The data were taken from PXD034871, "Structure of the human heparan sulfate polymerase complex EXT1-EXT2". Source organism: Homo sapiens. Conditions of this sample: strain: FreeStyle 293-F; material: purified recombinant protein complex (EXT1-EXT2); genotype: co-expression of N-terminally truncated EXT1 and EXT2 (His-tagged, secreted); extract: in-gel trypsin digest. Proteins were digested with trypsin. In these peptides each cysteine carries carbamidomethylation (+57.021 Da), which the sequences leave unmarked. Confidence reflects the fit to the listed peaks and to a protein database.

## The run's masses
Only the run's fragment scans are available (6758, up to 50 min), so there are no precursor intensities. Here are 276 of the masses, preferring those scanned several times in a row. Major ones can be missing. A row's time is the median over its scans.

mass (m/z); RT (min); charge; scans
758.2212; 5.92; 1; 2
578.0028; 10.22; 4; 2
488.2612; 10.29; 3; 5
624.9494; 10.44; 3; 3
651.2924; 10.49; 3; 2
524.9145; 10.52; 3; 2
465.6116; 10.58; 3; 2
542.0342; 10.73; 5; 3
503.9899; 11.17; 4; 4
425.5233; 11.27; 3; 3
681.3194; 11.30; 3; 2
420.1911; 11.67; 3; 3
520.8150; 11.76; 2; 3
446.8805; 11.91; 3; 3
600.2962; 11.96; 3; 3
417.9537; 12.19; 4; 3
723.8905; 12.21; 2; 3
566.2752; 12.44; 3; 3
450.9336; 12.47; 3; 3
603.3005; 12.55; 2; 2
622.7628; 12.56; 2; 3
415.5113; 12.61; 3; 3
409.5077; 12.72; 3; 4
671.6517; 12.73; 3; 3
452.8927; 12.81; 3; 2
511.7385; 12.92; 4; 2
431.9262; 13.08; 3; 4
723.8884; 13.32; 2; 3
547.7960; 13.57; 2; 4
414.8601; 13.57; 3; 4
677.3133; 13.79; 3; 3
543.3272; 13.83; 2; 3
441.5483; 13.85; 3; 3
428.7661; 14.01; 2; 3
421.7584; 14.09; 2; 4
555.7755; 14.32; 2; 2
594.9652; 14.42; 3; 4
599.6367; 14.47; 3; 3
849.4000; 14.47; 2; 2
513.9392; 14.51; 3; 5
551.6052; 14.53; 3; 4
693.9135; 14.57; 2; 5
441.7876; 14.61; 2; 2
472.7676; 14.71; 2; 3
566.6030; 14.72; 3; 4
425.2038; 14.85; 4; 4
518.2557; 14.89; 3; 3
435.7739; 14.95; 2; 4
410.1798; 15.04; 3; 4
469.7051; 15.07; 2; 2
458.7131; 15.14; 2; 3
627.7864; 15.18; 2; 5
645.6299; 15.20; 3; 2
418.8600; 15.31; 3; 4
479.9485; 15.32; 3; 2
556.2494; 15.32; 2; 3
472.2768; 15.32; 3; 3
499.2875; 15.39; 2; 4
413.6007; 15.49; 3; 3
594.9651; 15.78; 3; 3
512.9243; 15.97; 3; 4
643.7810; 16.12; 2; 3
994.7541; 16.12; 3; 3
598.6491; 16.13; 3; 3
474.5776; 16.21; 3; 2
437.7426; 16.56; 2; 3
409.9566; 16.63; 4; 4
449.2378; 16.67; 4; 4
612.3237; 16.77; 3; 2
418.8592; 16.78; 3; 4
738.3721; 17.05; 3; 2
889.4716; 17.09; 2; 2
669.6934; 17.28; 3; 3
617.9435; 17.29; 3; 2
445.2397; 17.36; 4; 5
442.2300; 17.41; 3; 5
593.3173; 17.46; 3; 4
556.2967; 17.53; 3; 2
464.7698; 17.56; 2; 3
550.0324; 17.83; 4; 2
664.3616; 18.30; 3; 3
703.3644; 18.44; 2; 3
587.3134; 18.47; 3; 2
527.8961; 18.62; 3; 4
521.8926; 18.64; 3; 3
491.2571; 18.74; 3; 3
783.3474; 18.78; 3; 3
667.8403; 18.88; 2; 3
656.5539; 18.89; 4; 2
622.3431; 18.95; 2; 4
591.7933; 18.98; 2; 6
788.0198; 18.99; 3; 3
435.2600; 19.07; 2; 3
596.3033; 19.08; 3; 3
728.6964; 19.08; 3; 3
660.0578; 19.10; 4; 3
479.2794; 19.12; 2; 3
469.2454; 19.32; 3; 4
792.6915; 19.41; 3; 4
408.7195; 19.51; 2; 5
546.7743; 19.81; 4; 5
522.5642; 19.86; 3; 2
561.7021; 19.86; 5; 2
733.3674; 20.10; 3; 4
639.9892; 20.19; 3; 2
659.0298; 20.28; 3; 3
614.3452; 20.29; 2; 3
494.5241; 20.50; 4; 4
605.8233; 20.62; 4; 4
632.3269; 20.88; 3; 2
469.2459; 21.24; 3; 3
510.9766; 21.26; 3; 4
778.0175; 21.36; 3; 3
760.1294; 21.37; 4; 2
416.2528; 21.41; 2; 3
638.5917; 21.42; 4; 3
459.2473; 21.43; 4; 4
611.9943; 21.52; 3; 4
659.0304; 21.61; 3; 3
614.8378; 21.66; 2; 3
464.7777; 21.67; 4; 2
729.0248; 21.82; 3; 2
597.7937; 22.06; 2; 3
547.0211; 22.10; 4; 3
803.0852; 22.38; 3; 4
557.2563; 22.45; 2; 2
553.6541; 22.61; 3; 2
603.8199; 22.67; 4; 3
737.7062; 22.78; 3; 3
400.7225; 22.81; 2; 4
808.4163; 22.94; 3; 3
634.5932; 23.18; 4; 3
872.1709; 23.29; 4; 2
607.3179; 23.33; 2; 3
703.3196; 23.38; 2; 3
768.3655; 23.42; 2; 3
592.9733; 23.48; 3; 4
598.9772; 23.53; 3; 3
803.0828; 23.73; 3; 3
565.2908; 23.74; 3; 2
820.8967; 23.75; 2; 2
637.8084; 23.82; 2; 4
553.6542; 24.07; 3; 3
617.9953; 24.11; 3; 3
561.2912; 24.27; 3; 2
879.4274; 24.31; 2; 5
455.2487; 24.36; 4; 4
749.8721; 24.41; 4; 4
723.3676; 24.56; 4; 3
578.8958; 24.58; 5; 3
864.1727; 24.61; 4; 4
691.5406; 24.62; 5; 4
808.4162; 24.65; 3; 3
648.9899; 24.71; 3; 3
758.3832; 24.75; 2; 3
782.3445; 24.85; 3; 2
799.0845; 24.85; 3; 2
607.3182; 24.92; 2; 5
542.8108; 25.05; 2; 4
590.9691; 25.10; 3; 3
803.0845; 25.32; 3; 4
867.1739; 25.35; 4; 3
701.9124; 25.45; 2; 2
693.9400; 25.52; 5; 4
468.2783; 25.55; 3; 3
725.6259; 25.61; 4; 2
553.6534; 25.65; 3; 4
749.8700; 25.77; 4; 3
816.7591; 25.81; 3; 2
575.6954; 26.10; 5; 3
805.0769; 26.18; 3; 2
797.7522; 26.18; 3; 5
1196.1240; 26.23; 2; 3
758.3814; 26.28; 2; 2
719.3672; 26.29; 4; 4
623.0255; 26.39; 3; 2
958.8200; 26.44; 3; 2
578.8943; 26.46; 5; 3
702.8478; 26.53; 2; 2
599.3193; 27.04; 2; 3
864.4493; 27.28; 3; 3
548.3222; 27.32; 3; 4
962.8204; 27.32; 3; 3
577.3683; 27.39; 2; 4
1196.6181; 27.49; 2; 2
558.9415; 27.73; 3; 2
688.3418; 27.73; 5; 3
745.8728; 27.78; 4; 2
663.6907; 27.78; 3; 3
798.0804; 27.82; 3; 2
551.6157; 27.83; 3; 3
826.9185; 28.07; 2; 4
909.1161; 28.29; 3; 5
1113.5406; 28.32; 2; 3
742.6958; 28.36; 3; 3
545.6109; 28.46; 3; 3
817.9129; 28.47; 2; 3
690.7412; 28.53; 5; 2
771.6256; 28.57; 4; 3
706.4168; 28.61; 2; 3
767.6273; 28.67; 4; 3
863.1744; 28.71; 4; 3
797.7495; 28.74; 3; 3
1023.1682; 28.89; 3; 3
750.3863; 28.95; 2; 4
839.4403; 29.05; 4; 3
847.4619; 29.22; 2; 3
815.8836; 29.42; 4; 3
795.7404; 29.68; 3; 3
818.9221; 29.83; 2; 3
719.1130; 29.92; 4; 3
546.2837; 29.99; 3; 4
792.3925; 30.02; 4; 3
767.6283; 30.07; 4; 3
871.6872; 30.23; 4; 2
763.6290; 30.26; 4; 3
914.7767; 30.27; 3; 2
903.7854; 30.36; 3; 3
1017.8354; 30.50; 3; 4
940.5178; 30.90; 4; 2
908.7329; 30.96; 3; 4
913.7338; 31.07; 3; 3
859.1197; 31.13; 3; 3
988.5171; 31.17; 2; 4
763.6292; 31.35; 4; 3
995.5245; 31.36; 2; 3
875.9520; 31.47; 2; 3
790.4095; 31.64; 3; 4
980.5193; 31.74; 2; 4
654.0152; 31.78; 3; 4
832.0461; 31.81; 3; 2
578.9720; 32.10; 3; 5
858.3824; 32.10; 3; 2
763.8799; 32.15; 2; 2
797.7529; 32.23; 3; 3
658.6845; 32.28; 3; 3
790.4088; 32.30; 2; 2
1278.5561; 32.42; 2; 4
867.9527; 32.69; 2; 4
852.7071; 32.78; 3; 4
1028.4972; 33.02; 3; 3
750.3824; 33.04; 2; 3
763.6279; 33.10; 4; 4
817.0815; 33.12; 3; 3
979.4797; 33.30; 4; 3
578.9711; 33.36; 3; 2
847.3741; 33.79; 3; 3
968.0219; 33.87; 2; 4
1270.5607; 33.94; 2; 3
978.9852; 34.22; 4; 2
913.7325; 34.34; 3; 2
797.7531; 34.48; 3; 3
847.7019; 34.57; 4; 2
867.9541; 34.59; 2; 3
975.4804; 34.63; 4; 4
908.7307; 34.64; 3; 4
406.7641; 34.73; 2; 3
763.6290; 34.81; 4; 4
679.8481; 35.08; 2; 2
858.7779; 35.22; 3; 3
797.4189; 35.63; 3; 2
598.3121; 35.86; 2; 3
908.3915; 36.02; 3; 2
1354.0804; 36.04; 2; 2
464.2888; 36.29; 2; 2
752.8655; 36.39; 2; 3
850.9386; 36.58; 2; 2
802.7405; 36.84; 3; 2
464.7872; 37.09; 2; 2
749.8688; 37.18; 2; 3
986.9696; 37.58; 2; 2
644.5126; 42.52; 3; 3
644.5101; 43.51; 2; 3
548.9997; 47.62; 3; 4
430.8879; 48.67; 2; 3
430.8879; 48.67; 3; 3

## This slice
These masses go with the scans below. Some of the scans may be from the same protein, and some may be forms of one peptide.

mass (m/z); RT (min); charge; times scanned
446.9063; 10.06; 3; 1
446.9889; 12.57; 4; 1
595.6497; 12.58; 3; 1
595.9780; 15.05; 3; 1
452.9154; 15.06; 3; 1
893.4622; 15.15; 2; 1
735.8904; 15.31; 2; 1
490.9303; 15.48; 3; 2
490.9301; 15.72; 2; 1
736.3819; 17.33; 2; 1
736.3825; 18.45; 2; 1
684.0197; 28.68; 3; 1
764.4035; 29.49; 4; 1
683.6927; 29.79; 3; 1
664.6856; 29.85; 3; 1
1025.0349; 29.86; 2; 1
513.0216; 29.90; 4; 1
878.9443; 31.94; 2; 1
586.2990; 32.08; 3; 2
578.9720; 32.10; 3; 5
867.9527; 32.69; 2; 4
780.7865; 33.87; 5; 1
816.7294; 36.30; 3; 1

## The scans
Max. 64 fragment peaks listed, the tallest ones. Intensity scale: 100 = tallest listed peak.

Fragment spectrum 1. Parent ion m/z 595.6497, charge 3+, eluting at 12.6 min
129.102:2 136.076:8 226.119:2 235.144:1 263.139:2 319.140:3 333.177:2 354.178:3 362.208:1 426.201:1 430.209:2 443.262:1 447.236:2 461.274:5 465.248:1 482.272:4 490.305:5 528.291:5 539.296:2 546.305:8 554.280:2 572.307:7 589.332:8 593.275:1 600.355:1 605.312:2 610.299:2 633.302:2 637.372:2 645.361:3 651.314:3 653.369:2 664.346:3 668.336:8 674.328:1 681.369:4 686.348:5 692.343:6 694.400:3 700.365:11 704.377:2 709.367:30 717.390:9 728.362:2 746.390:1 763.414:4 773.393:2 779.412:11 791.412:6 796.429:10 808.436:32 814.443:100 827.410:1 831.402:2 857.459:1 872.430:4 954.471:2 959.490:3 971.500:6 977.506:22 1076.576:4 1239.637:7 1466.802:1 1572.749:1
Peptide matches:
  NGFKVYVYPQQKGEK [high, 99%]
Peak identities:
y7	814.443
b7	808.436
b6	709.367
y8	977.506
y6-NH3	700.365
y7-H2O	796.429
y6	717.390
immonium Y	136.076
b5	546.305
internal PQQKGE	668.336
y5	589.332
y5-NH3	572.307
y10	1239.637
b6-NH3	692.343
b8	971.500
b7-NH3	791.412
b5-H2O	528.291
y4	461.274
internal KVYV	490.305
a6	681.369
y9	1076.576
internal PQQK	482.272
b3	319.140
internal PQQ	354.178
y8-H2O	959.490
y3	333.177
b8-NH3	954.471
internal PQQKG	539.296
internal VY	263.139
b4	447.236
internal PQ	226.119
y1-H2O	129.102
b4-NH3	430.209
y12	1466.802
internal YVY	426.201
internal VY-CO	235.144
internal VYV	362.208
b13-H2O^2	746.390
y4-H2O	443.262

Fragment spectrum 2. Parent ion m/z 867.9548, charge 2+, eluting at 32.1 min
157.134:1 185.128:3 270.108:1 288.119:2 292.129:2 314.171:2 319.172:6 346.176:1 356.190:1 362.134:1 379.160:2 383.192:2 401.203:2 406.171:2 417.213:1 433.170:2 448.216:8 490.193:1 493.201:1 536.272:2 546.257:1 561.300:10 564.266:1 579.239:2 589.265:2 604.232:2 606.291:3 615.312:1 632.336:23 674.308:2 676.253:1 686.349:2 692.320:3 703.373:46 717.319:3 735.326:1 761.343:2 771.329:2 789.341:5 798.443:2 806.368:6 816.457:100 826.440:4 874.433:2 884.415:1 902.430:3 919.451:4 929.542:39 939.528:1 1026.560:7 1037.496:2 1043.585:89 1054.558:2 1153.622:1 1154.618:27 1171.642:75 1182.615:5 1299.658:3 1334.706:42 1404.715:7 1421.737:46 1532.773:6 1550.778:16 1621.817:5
Peptide matches:
  IAESYQNILAAIEGSR [high, 99%]
Peak identities:
y8	816.457
y10	1043.585
y11	1171.642
y7	703.373
y13	1421.737
y12	1334.706
y9	929.542
y11-NH3	1154.618
y6	632.336
y14	1550.778
y5	561.300
y4	448.216
y10-NH3	1026.560
y13-NH3	1404.715
y3	319.172
b7	806.368
y14-H2O	1532.773
y15	1621.817
b7-NH3	789.341
b8	919.451
b2	185.128
b6	692.320
b8-NH3	902.430
y8-H2O	798.443
a5	536.272
b3	314.171
internal SYQ	379.160
b4-H2O	383.192
b6-H2O	674.308
internal YQ	292.129
b4	401.203
internal AES	288.119
internal YQN	406.171
y7-NH3	686.349
b5-H2O	546.257
b5	564.266
internal SYQN	493.201
y6-NH3	615.312
y11-H2O	1153.622
internal QNI	356.190
internal AES-H2O	270.108
a2	157.134

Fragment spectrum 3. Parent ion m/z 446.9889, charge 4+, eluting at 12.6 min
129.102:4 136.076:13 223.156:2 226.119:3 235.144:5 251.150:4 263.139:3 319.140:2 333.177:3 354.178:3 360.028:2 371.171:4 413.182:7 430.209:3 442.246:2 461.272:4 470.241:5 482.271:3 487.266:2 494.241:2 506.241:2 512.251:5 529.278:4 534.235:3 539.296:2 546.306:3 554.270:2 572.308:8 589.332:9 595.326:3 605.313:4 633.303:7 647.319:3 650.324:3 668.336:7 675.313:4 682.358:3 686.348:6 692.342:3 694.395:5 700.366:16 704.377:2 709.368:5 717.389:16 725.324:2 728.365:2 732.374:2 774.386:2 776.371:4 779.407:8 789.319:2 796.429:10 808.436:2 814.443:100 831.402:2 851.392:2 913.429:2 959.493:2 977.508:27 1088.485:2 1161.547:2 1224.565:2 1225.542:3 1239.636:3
The same neutral mass as scan 1, in a different charge state and at about the same time. Shared peaks include scan 1's b7, y3, y4, y5, y6, y7, y8 and y10.
Peptide matches:
  NGFKVYVYPQQKGEK [high, 99%]
Peak identities:
y7	814.443
y8	977.508
y6	717.389
y6-NH3	700.366
immonium Y	136.076
y7-H2O	796.429
y5	589.332
y5-NH3	572.308
internal PQQKGE	668.336
internal VY-CO	235.144
b6	709.368
y4	461.272
y1-H2O	129.102
b5-NH3	529.278
b6-NH3	692.342
internal VY	263.139
y3	333.177
b5	546.306
b4-NH3	430.209
internal PQQK	482.271
y10	1239.636
internal PQ	226.119
internal PQQ	354.178
y8-H2O	959.493
b7	808.436
internal PQQKG	539.296
b3	319.140

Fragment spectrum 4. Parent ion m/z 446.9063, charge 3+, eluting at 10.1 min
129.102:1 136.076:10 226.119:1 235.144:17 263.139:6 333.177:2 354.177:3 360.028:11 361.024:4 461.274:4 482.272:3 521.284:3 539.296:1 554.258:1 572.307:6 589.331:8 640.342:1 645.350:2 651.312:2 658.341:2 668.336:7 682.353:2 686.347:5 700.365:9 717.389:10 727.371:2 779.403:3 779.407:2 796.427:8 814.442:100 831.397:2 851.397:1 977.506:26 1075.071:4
Compared with scan 3, this peptide measures about 446.23 Da lighter. The peaks in common include scan 3's y3, y4, y5, y6, y7 and y8. Shifted by that mass: scan 3's b6 to 263.139 (b2 here).
Peptide matches:
  VYVYPQQKGEK [high, 99%]
Peak identities:
y7	814.442
y8	977.506
a2	235.144
y6	717.389
immonium Y	136.076
y6-NH3	700.365
y7-H2O	796.427
y5	589.331
internal PQQKGE	668.336
b2	263.139
y5-NH3	572.307
y4	461.274
internal PQQK	482.272
internal PQQ	354.177
y3	333.177
internal PQ	226.119
internal PQQKG	539.296
y1-H2O	129.102

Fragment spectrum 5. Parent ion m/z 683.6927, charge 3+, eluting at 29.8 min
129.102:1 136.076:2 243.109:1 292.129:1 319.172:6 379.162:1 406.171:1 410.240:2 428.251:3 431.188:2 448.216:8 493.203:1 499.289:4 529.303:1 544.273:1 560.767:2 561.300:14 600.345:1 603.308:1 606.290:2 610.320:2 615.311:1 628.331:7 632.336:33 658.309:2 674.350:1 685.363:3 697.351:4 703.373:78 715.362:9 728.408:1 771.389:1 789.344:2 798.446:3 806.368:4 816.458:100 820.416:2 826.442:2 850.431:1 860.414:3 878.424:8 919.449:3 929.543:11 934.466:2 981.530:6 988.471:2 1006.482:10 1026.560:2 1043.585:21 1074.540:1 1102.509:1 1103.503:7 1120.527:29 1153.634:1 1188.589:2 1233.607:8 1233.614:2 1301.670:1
Compared with scan 2, this peptide measures about 314.16 Da heavier. The peaks in common include scan 2's y3, y4, y5, y6, y7, y8, y9 and y10. Moved by the same mass: scan 2's b2 to 499.289 (b5 here), b3 to 628.331 (b6 here), b4 to 715.362 (b7 here), b5 to 878.424 (b8 here), b6 to 1006.482 (b9 here).
Peptide matches:
  GEKIAESYQNILAAIEGSR [high, 99%]
Peak identities:
y8	816.458
y7	703.373
y6	632.336
b10	1120.527
y10	1043.585
y5	561.300
y9	929.543
b9	1006.482
b7	715.362
b8	878.424
y4	448.216
b6	628.331
b10-NH3	1103.503
y3	319.172
b7-H2O	697.351
b5	499.289
y7-H2O	685.363
b8-H2O	860.414
b4	428.251
y8-H2O	798.446
b9-H2O	988.471
b11	1233.614
y10-NH3	1026.560
immonium Y	136.076
b6-H2O	610.320
y4-NH3	431.188
b10^2	560.767
b4-H2O	410.240
y6-NH3	615.311
internal SYQN	493.203
b10-H2O	1102.509
internal YQ	292.129
a8	850.431
internal QN	243.109
y5-NH3	544.273
internal SYQ	379.162
y11-H2O	1153.634
internal YQN	406.171

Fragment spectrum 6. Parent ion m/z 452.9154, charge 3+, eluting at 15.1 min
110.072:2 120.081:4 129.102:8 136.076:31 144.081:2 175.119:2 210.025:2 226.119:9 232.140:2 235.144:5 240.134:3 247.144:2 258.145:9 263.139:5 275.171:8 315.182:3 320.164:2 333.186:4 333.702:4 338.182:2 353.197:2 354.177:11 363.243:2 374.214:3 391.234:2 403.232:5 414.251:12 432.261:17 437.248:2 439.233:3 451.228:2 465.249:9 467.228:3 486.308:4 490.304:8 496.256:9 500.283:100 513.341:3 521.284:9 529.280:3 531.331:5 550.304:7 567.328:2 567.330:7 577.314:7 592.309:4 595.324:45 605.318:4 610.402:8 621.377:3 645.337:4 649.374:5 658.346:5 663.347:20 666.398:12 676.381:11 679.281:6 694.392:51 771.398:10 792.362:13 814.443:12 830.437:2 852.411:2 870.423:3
Peptide matches:
  GFKVYVYPQQK [high, 99%]
Peak identities:
y4	500.283
b6	694.392
b5	595.324
immonium Y	136.076
y5	663.347
b4	432.261
a6	666.398
b4-H2O	414.251
internal PQQ	354.177
b6-H2O	676.381
internal PQ	226.119
y2-NH3	258.145
y2	275.171
internal KVYV	490.304
y1-H2O	129.102
a5	567.330
b5-H2O	577.314
internal VY-CO	235.144
internal VY	263.139
y3	403.232
immonium F	120.081
b3-H2O	315.182
internal KVY	391.234

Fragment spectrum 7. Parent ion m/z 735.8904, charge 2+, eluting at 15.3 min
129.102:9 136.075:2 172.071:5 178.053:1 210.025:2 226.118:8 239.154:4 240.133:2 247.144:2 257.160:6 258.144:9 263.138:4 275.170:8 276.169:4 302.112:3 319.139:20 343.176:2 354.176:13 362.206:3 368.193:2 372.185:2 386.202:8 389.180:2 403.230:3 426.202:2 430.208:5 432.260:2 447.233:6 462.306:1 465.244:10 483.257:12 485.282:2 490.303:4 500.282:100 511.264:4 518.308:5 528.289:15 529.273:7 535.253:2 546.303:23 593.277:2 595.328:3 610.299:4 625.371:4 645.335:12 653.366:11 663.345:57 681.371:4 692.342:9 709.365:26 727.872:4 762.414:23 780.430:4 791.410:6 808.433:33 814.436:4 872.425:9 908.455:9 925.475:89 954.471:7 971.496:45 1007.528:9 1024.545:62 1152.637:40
Compared with scan 6, the neutral mass is about 114.04 Da heavier. The peaks in common include that scan's y2, y3, y4 and y5. Shifted by that mass: that scan's b4 to 546.303 (b5 here), b5 to 709.365 (b6 here), b6 to 808.433 (b7 here).
Peptide matches:
  NGFKVYVYPQQK [high, 99%]
Peak identities:
y4	500.282
y7	925.475
y8	1024.545
y5	663.345
b8	971.496
y9	1152.637
b7	808.433
b6	709.365
y6	762.414
b5	546.303
b3	319.139
b5-H2O	528.289
internal PQQ	354.176
y4-NH3	483.257
y7-NH3	908.455
y1-H2O	129.102
y2-NH3	258.144
b6-NH3	692.342
y2	275.170
y3-NH3	386.202
internal PQ	226.118
b8-NH3	954.471
b5-NH3	529.273
b7-NH3	791.410
y2-H2O	257.160
b4	447.233
b2	172.071
b4-NH3	430.208
a5	518.308
internal KVYV	490.303
a6	681.371
internal VY	263.138
internal FK	276.169
internal VYV	362.206
y3	403.230
b3-NH3	302.112
internal GFKV	432.260
internal YVY	426.202
immonium Y	136.075
internal YPQ	389.180

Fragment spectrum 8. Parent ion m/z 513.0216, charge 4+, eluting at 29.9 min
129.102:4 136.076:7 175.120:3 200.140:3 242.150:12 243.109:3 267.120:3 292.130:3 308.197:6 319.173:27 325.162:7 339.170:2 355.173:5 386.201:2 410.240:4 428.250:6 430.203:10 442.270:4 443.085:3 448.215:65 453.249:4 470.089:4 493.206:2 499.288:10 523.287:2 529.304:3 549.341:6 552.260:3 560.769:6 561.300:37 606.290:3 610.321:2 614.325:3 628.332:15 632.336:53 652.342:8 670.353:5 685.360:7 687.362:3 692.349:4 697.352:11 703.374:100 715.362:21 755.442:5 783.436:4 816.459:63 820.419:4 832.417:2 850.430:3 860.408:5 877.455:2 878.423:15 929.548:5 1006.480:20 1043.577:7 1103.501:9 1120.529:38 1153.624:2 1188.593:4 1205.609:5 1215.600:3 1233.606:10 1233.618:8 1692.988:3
The same neutral mass as scan 5, at another charge and at about the same time. The peaks in common include that scan's y3, y4, y5, y6, y7, y8, y9 and y10.
Peptide matches:
  GEKIAESYQNILAAIEGSR [high, 99%]
Peak identities:
y7	703.374
y4	448.215
y8	816.459
y6	632.336
b10	1120.529
y5	561.300
y3	319.173
b7	715.362
b9	1006.480
b6	628.332
b8	878.423
b7-H2O	697.352
y4-H2O	430.203
b11	1233.606
b5	499.288
b10-NH3	1103.501
y10	1043.577
immonium Y	136.076
y7-H2O	685.360
b10^2	560.769
b4	428.250
y9	929.548
a11	1205.609
b8-H2O	860.408
internal EKIA	442.270
b4-H2O	410.240
internal QN	243.109
b10-NH3^2	552.260
b11-H2O	1215.600
y6-H2O	614.325
y1	175.120
a8	850.430
internal YQ	292.130
internal SYQN	493.206
y11-H2O	1153.624
b6-H2O	610.321

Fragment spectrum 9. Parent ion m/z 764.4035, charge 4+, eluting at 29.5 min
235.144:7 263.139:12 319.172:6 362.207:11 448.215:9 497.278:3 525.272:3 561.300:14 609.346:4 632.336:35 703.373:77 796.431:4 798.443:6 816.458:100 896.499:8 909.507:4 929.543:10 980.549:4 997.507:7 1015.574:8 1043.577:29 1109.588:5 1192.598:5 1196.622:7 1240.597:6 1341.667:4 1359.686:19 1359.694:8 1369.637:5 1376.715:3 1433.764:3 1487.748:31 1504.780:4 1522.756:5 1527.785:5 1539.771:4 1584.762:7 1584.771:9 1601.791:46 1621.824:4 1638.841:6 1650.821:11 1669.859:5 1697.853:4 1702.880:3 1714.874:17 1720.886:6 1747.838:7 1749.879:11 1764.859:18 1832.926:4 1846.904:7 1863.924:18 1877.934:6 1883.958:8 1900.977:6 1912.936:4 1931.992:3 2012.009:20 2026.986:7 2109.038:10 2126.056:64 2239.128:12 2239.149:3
Compared with scan 8, the neutral mass is about 1005.53 Da heavier. The peaks in common include scan 8's y3, y4, y5, y6, y7, y8, y9 and y10. Moved by the same mass: that scan's b7 to 1720.886 (b15 here), b8 to 1883.958 (b16 here), b9 to 2012.009 (b17 here), b10 to 2126.056 (b18 here), b11 to 2239.149 (b19 here).
Peptide matches:
  VYVYPQQKGEKIAESYQNILAAIEGSR [high, 99%]
Peak identities:
y8	816.458
y7	703.373
b18	2126.056
y6	632.336
y10	1043.577
b17	2012.009
y5	561.300
b2	263.139
b3	362.207
y9	929.543
b18-NH3	2109.038
y4	448.215
b16	1883.958
a2	235.144
b17-H2O^2	997.507
b15	1720.886
y3	319.172
y8-H2O	798.443
b10	1192.598
y15	1621.824
b19	2239.149
a4	497.278
b4	525.272
b15-H2O	1702.880

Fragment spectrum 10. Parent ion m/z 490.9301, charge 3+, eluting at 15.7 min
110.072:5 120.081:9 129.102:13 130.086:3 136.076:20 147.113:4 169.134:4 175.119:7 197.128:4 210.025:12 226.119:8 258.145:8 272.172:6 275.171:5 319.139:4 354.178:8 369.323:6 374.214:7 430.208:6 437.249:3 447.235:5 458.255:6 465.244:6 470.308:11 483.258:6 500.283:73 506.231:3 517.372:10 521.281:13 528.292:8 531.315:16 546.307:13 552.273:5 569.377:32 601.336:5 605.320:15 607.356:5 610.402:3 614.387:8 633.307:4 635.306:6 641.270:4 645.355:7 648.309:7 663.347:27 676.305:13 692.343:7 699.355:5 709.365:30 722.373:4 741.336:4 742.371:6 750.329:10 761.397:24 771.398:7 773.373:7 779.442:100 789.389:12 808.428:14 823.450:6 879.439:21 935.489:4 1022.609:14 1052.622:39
The same neutral mass as scan 7, at another charge and at about the same time. Shared peaks include scan 7's b3, b4, b5, b6, b7, y2, y4 and y5.
Peptide matches:
  NGFKVYVYPQQK [high, 99%]
Peak identities:
y4	500.283
b6	709.365
y5	663.347
immonium Y	136.076
b7	808.428
y1-H2O	129.102
b5	546.307
immonium F	120.081
b5-H2O	528.292
internal PQQ	354.178
y2-NH3	258.145
b6-NH3	692.343
y4-NH3	483.258
b4-NH3	430.208
y2	275.171
b4	447.235
y1	147.113
b3	319.139
y1-NH3	130.086

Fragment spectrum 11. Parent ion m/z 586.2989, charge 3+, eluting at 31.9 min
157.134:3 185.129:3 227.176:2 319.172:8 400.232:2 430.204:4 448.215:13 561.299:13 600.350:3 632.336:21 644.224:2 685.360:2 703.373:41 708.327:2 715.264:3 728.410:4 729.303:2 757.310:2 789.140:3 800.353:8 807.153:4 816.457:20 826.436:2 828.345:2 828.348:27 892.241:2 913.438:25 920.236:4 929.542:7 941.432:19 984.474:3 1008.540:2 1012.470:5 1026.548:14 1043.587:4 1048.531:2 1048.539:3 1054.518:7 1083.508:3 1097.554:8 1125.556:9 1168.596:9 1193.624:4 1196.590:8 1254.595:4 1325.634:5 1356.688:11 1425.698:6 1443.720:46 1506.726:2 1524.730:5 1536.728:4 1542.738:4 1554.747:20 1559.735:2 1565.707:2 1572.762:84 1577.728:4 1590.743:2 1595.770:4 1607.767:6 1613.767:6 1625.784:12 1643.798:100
Peptide matches: no reliable match

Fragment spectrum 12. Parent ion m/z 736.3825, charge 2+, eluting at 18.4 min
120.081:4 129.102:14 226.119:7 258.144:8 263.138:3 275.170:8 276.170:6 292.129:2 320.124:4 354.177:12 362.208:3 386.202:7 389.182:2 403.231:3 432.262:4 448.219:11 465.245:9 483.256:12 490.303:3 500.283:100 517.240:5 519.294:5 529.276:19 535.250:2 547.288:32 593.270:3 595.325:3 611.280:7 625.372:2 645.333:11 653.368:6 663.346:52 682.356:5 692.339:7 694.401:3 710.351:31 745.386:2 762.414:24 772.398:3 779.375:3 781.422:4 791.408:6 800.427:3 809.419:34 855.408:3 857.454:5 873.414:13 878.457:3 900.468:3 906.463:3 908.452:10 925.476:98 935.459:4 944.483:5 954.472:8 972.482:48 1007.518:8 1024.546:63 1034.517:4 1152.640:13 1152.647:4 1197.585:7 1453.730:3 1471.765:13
Relative to scan 10, this peptide measures about 0.98 Da heavier. Shared peaks include scan 10's y2, y4 and y5. Moved by the same mass: that scan's b3 to 320.124, b4 to 448.219, b5 to 547.288, b6 to 710.351, b7 to 809.419.
Peptide matches:
  N(deam)GFKVYVYPQQK [high, 99%]
Peak identities:
y4	500.283
y7	925.476
y8	1024.546
y5	663.346
b8	972.482
b7	809.419
b5	547.288
b6	710.351
y6	762.414
b5-H2O	529.276
y1-H2O	129.102
y9	1152.640
prec	1471.765
y4-NH3	483.256
internal PQQ	354.177
b4	448.219
y7-NH3	908.452
y8-NH3	1007.518
y2-NH3	258.144
y2	275.170
b8-H2O	954.472
internal PQ	226.119
b6-H2O	692.339
b10	1197.585
y3-NH3	386.202
b7-H2O	791.408
internal FK	276.170
internal YPQQ	517.240
a8	944.483
a6	682.356
a5	519.294
internal GFKV	432.262
b3	320.124
immonium F	120.081
a7	781.422
internal VYV	362.208
y3	403.231
internal VY	263.138
internal KVYV	490.303
y6-NH3	745.386
internal YPQ	389.182
a3	292.129

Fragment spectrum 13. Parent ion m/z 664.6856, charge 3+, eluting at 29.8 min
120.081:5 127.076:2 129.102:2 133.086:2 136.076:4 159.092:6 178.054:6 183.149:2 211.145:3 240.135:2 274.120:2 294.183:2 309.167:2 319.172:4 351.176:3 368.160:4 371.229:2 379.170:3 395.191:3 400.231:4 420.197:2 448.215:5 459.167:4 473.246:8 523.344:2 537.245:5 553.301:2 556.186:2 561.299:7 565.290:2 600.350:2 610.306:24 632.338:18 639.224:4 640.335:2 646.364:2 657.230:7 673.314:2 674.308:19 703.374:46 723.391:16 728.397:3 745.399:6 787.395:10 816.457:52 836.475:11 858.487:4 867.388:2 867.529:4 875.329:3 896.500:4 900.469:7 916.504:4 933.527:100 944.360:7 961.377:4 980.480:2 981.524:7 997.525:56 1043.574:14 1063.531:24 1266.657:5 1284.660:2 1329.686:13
Relative to scan 5, the neutral mass is about 57.02 Da lighter. Shared peaks include scan 5's y3, y4, y5, y6, y7 and y8. Shifted by that mass: scan 5's b4 to 371.229 (b3 here).
Peptide matches:
  EKIAESYQNILAAIEGSR [fairly high, 90%]
Peak identities:
y8	816.457
y7	703.374
y6	632.338
y5	561.299
b17-H2O^2	900.469
y4	448.215
y3	319.172
immonium Y	136.076
b6-H2O	640.335
b5-H2O	553.301
b3	371.229
b2-H2O	240.135

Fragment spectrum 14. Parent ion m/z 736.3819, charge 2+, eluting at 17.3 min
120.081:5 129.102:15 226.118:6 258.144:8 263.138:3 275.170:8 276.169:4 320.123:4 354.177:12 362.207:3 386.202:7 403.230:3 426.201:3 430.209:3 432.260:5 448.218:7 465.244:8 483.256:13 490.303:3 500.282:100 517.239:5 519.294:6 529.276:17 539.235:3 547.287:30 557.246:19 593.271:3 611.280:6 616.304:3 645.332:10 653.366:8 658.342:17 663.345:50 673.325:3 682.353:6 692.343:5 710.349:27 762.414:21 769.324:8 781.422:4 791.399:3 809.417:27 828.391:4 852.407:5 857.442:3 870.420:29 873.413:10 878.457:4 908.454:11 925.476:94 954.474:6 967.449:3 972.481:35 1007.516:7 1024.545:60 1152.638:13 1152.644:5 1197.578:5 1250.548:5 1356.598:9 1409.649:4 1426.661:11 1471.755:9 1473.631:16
Same precursor as scan 12. The peaks in common include that scan's y2, y3, y4, y5, y6, y7, y8 and y9.
Peptide matches:
  N(deam)GFKVYVYPQQK [high, 99%]
Peak identities:
y4	500.282
y7	925.476
y8	1024.545
y5	663.345
b8	972.481
b5	547.287
b6	710.349
b7	809.417
y6	762.414
b5-H2O	529.276
y1-H2O	129.102
y4-NH3	483.256
internal PQQ	354.177
y7-NH3	908.454
prec	1471.755
y2	275.170
y2-NH3	258.144
y3-NH3	386.202
y8-NH3	1007.516
b4	448.218
internal PQ	226.118
b8-H2O	954.474
a6	682.353
a5	519.294
b6-H2O	692.343
y9	1152.644
internal GFKV	432.260
immonium F	120.081
internal YPQQ	517.239
a7	781.422
internal FK	276.169
b3	320.123
internal VYV	362.207
internal VY	263.138
y3	403.230
b4-H2O	430.209
internal YVY	426.201
internal KVYV	490.303

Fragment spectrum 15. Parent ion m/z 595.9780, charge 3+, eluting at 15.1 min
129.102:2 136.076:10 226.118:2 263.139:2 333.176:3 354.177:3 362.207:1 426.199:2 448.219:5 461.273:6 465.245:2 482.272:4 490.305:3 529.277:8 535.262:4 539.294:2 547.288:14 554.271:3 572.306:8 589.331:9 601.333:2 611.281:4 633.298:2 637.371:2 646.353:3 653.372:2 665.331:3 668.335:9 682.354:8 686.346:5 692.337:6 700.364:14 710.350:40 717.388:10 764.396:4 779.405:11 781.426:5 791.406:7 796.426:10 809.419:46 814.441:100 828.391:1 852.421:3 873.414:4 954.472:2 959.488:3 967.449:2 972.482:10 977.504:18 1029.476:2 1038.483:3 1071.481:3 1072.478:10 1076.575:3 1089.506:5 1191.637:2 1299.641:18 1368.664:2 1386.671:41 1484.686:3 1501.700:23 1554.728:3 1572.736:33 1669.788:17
Compared with scan 1, the neutral mass is about 0.98 Da heavier. Shared peaks include that scan's y3, y4, y5, y6, y7, y8 and y9. Moved by the same mass: scan 1's b4 to 448.219, b5 to 547.288, b6 to 710.350, b7 to 809.419, b8 to 972.482.
Peptide matches:
  N(deam)GFKVYVYPQQKGEK [high, 99%]
Peak identities:
y7	814.441
b7	809.419
b6	710.350
y8	977.504
b5	547.288
y6-NH3	700.364
y7-H2O	796.426
immonium Y	136.076
b8	972.482
y6	717.388
internal PQQKGE	668.335
y5	589.331
a6	682.354
y5-NH3	572.306
b5-H2O	529.277
b7-H2O	791.406
y4	461.273
b6-H2O	692.337
a7	781.426
b4	448.219
internal PQQK	482.272
internal PQQ	354.177
internal KVYV	490.305
y3	333.176
y9	1076.575
y8-H2O	959.488
y1-H2O	129.102
internal PQQKG	539.294
internal VY	263.139
internal PQ	226.118
b8-H2O	954.472
internal YVY	426.199
internal VYV	362.207

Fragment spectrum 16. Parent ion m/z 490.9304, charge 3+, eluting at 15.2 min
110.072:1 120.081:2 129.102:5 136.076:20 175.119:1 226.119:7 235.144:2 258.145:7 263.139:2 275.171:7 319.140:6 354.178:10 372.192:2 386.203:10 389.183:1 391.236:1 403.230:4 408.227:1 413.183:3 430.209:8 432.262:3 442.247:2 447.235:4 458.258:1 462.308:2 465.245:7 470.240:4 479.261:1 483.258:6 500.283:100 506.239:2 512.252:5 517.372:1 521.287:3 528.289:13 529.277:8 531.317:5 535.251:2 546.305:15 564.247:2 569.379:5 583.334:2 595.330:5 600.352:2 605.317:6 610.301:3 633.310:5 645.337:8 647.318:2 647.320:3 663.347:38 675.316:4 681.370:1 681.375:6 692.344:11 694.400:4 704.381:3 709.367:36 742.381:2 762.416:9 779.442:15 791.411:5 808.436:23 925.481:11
Same precursor as scan 10 and at about the same time. The peaks in common include scan 10's b3, b4, b5, b6, b7, y2, y4 and y5.
Peptide matches:
  NGFKVYVYPQQK [high, 99%]
Peak identities:
y4	500.283
y5	663.347
b6	709.367
b7	808.436
immonium Y	136.076
b5	546.305
b5-H2O	528.289
y7	925.481
b6-NH3	692.344
y3-NH3	386.203
internal PQQ	354.178
y6	762.416
b5-NH3	529.277
b4-NH3	430.209
internal PQ	226.119
y2	275.171
y2-NH3	258.145
b3	319.140
a6	681.375
y4-NH3	483.258
b7-NH3	791.411
y1-H2O	129.102
y3	403.230
b4	447.235
internal GFKV	432.262
internal VY	263.139
internal VY-CO	235.144
immonium F	120.081
internal KVY	391.236
internal YPQ	389.183

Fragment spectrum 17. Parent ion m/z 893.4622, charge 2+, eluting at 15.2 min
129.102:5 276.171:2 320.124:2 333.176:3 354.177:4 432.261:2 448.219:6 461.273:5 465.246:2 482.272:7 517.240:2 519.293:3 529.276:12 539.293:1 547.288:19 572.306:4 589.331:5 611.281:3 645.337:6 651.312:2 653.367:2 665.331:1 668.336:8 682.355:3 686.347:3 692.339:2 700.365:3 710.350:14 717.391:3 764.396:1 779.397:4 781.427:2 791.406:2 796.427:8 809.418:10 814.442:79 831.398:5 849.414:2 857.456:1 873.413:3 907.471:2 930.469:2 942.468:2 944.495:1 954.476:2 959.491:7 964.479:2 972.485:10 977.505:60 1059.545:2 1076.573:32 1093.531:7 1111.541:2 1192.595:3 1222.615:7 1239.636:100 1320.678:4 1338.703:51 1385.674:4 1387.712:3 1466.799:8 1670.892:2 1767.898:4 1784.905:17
The same neutral mass as scan 15, in a different charge state and at about the same time. Shared peaks include that scan's b8, y3, y4, y5, y6, y7, y8 and y9.
Peptide matches:
  N(deam)GFKVYVYPQQKGEK [high, 99%]
Peak identities:
y10	1239.636
y7	814.442
y8	977.505
y11	1338.703
y9	1076.573
b5	547.288
b6	710.350
b5-H2O	529.276
b8	972.485
b7	809.418
internal PQQKGE	668.336
y7-H2O	796.427
y12	1466.799
internal PQQK	482.272
y8-H2O	959.491
y10-NH3	1222.615
b4	448.219
y4	461.273
y5	589.331
y1-H2O	129.102
y5-NH3	572.306
internal PQQ	354.177
y3	333.176
y6-NH3	700.365
a6	682.355
y6	717.391
a5	519.293
internal FK	276.171
y14	1670.892
b3	320.124
b7-H2O	791.406
internal YPQQ	517.240
b6-H2O	692.339
internal GFKV	432.261
b8-H2O	954.476
a7	781.427
y9-NH3	1059.545
internal PQQKG	539.293

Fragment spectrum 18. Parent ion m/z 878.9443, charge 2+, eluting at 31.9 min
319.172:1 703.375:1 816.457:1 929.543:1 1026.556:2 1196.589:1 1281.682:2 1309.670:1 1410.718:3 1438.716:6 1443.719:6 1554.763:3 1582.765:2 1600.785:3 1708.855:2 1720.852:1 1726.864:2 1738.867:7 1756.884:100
Peptide matches:
  IAESYQNILAAIEGSR and a sodium ion in place of a proton (+21.982 Da), position not fixed by the fragments [low, 40%]
Peak identities:
prec	1756.884
b13	1438.716
y14-H2O	1554.763
a13	1410.718
b15	1582.765
y10-NH3	1026.556
a12	1281.682
y8	816.457
y9	929.543
b11	1196.589
y3	319.172
y7	703.375
b12	1309.670

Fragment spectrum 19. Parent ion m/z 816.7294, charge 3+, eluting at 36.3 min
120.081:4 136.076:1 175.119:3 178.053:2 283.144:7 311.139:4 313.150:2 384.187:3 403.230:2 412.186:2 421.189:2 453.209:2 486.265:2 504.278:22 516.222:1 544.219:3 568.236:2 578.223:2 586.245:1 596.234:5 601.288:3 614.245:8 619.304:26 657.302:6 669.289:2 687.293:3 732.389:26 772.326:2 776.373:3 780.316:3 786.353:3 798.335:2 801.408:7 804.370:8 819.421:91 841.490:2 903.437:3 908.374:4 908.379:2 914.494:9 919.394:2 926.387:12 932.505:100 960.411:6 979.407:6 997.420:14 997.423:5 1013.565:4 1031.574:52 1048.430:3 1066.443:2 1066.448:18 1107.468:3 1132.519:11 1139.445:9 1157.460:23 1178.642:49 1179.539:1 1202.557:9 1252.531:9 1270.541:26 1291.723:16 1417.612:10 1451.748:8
Peptide matches:
  FYTSDPSQACLFVLSLDTLDR [high, 99%]
Peak identities:
y8	932.505
y7	819.421
y9	1031.574
y10	1178.642
y5	619.304
y6	732.389
b11	1270.541
b10	1157.460
y4	504.278
y11	1291.723
b8	926.387
b12	1417.612
b11-H2O	1252.531
b10-H2O	1139.445
y8-H2O	914.494
y12	1451.748
b5	614.245
y7-H2O	801.408
a2	283.144
b9-H2O	979.407
internal PSQACL	657.302
b5-H2O	596.234
b9	997.423
b2	311.139
y9-H2O	1013.565
immonium F	120.081
b7-H2O	780.316
y1	175.119
internal PSQA	384.187
internal PSQAC	544.219
y5-H2O	601.288
internal PSQ	313.150
b8-H2O	908.379
b7	798.335
b3	412.186
internal CLF	421.189
y4-H2O	486.265
y3	403.230
immonium Y	136.076

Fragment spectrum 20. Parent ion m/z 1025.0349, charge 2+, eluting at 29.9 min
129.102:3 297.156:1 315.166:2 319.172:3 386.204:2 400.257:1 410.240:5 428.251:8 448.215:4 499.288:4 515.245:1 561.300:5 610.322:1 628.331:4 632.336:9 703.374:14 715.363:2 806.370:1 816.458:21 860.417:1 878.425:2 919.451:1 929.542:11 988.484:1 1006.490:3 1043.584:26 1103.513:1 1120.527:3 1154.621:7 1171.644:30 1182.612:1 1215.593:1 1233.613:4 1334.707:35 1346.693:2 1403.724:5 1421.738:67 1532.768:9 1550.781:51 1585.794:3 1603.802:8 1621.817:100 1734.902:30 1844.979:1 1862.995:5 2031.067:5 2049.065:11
Same neutral mass as scan 5, in a different charge state and at about the same time. The peaks in common include scan 5's y3, y4, y5, y6, y7, y8, y9 and y10.
Peptide matches:
  GEKIAESYQNILAAIEGSR [high, 99%]
Peak identities:
y15	1621.817
y13	1421.738
y14	1550.781
y12	1334.707
y16	1734.902
y11	1171.644
y10	1043.584
y8	816.458
y7	703.374
prec	2049.065
y9	929.542
y14-H2O	1532.768
y6	632.336
b4	428.251
y15-H2O	1603.802
y11-NH3	1154.621
b4-H2O	410.240
y17	1862.995
y13-H2O	1403.724
y5	561.300
b6	628.331
b11	1233.613
b5	499.288
y4	448.215
b10	1120.527
y3	319.172
b9	1006.490
b7	715.363
b8	878.425
b12	1346.693
b3	315.166
b6-H2O	610.322
b11-H2O	1215.593
y17-H2O	1844.979
a4	400.257
b8-H2O	860.417
b3-H2O	297.156

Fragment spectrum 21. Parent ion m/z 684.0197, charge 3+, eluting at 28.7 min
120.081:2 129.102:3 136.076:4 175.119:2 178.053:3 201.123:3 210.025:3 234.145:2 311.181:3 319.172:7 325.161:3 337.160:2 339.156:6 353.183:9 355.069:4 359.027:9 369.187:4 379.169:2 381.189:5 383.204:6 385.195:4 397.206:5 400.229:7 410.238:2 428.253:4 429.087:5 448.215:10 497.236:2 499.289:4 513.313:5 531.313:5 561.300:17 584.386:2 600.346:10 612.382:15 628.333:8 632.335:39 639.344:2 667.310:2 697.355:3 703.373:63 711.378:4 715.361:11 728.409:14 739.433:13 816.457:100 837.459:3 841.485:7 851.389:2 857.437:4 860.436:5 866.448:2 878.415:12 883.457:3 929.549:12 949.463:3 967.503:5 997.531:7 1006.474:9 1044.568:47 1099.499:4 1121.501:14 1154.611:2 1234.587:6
Relative to scan 8, this peptide measures about 0.98 Da heavier. Shared peaks include that scan's y1, y3, y4, y5, y6, y7, y8 and y9. Moved by the same mass: scan 8's b10 to 1121.501, b11 to 1234.587, y10 to 1044.568.
Peptide matches:
  GEKIAESYQN(deam)ILAAIEGSR [high, 99%]
Peak identities:
y8	816.457
y7	703.373
y10	1044.568
y6	632.335
y5	561.300
b10	1121.501
b8	878.415
y9	929.549
b7	715.361
y4	448.215
b9	1006.474
b6	628.333
y3	319.172
b11	1234.587
immonium Y	136.076
b4	428.253
b5	499.289
b16-H2O^2	857.437
b7-H2O	697.355
b4-H2O	410.238
b16^2	866.448
y1	175.119
y11-H2O	1154.611

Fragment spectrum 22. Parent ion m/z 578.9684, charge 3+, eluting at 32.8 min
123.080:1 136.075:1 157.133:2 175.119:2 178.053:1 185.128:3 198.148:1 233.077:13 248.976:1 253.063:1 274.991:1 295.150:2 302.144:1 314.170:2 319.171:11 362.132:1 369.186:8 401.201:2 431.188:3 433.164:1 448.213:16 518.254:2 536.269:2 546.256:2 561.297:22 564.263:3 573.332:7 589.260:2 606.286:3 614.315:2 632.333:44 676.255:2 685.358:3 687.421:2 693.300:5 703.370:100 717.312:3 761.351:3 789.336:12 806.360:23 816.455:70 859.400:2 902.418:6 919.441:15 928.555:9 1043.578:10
Same neutral mass as scan 2, at another charge. The peaks in common include scan 2's b8, y3, y4, y5, y6, y7, y8 and y10.
Peptide matches:
  IAESYQNILAAIEGSR [fairly high, 90%]
Peak identities:
y7	703.370
y8	816.455
y6	632.333
b7	806.360
y5	561.297
y4	448.213
b8	919.441
b7-NH3	789.336
y3	319.171
y10	1043.578
b8-NH3	902.418
b2	185.128
y4-NH3	431.188
y7-H2O	685.358
b5	564.263
b5-H2O	546.256
a2	157.133
a5	536.269
b4	401.201
y1	175.119
b3	314.170
y3-NH3	302.144
immonium Y	136.075

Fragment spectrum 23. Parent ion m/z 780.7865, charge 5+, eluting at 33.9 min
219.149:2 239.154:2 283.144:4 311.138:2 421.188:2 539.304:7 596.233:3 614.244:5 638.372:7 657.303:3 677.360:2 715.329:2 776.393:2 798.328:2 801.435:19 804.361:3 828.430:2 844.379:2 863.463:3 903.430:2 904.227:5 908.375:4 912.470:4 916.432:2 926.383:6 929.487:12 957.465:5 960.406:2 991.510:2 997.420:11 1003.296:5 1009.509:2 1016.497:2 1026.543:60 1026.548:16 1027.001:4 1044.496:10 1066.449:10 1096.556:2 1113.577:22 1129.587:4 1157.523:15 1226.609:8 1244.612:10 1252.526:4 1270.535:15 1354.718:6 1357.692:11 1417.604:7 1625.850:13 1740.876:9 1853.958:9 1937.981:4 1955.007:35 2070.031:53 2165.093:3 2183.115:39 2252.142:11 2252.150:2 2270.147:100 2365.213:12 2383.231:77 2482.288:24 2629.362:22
Peptide matches:
  FYTSDPSQACLFVLSLDTLDRDQLSPQYVHNLR via the M+1 peak [high, 99%]
Peak identities:
y19	2270.147
y20	2383.231
y17	2070.031
y18	2183.115
y16	1955.007
y21	2482.288
y9	1113.577
y22	2629.362
y6	801.435
y8	1026.548
b11	1270.535
y13	1625.850
y7	929.487
y20-H2O	2365.213
b9	997.420
y19-H2O	2252.142
y15	1853.958
y14	1740.876
y4	539.304
y5	638.372
b12	1417.604
y11	1354.718
b8	926.383
b5	614.244
y7-NH3	912.470
b8-H2O	908.375
a2	283.144
y17-NH3^2	1027.001
b11-H2O	1252.526
y16-NH3	1937.981
y18-H2O	2165.093
b5-H2O	596.233
internal PSQACL	657.303
b7	798.328
b2	311.138
y8-NH3	1009.509
y9-NH3	1096.556
internal CLF	421.188

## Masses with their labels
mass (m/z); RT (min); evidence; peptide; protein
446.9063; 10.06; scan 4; VYVYPQQKGEK; EXT1
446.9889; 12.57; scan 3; NGFKVYVYPQQKGEK; EXT1
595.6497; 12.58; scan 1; NGFKVYVYPQQKGEK; EXT1
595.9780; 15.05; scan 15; N(deam)GFKVYVYPQQKGEK; EXT1
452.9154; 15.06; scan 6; GFKVYVYPQQK; EXT1
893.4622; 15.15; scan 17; N(deam)GFKVYVYPQQKGEK; EXT1
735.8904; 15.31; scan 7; NGFKVYVYPQQK; EXT1
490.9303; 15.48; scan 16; NGFKVYVYPQQK; EXT1
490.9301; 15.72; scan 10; NGFKVYVYPQQK; EXT1
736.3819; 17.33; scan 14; N(deam)GFKVYVYPQQK; EXT1
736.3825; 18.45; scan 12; N(deam)GFKVYVYPQQK; EXT1
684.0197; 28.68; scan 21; GEKIAESYQN(deam)ILAAIEGSR; EXT1
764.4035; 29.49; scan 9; VYVYPQQKGEKIAESYQNILAAIEGSR; EXT1
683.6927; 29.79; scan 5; GEKIAESYQNILAAIEGSR; EXT1
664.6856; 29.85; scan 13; EKIAESYQNILAAIEGSR; EXT1
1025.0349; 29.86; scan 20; GEKIAESYQNILAAIEGSR; EXT1
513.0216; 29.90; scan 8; GEKIAESYQNILAAIEGSR; EXT1
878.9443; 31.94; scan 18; IAESYQNILAAIEGSR plus a sodium ion in place of a proton (+21.982 Da), site not determined (only a guess); EXT1, if the peptide is right
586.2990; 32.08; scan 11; unlabelled; -
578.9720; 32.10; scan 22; IAESYQNILAAIEGSR; EXT1
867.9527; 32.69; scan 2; IAESYQNILAAIEGSR; EXT1
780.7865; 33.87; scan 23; FYTSDPSQACLFVLSLDTLDRDQLSPQYVHNLR via the M+1 peak; EXT1
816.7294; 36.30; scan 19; FYTSDPSQACLFVLSLDTLDR; EXT1

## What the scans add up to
- Scans 1, 2, 3, 4, 5, 6, 7, 8, 9, 10, 12, 13, 14, 15, 16, 17, 19, 20, 21, 22 and 23: 10 peptides of Exostosin-1 (EXT1, Q16394). These scans cover residues 112-175 of its 746 residues. Scan 18 may belong here too.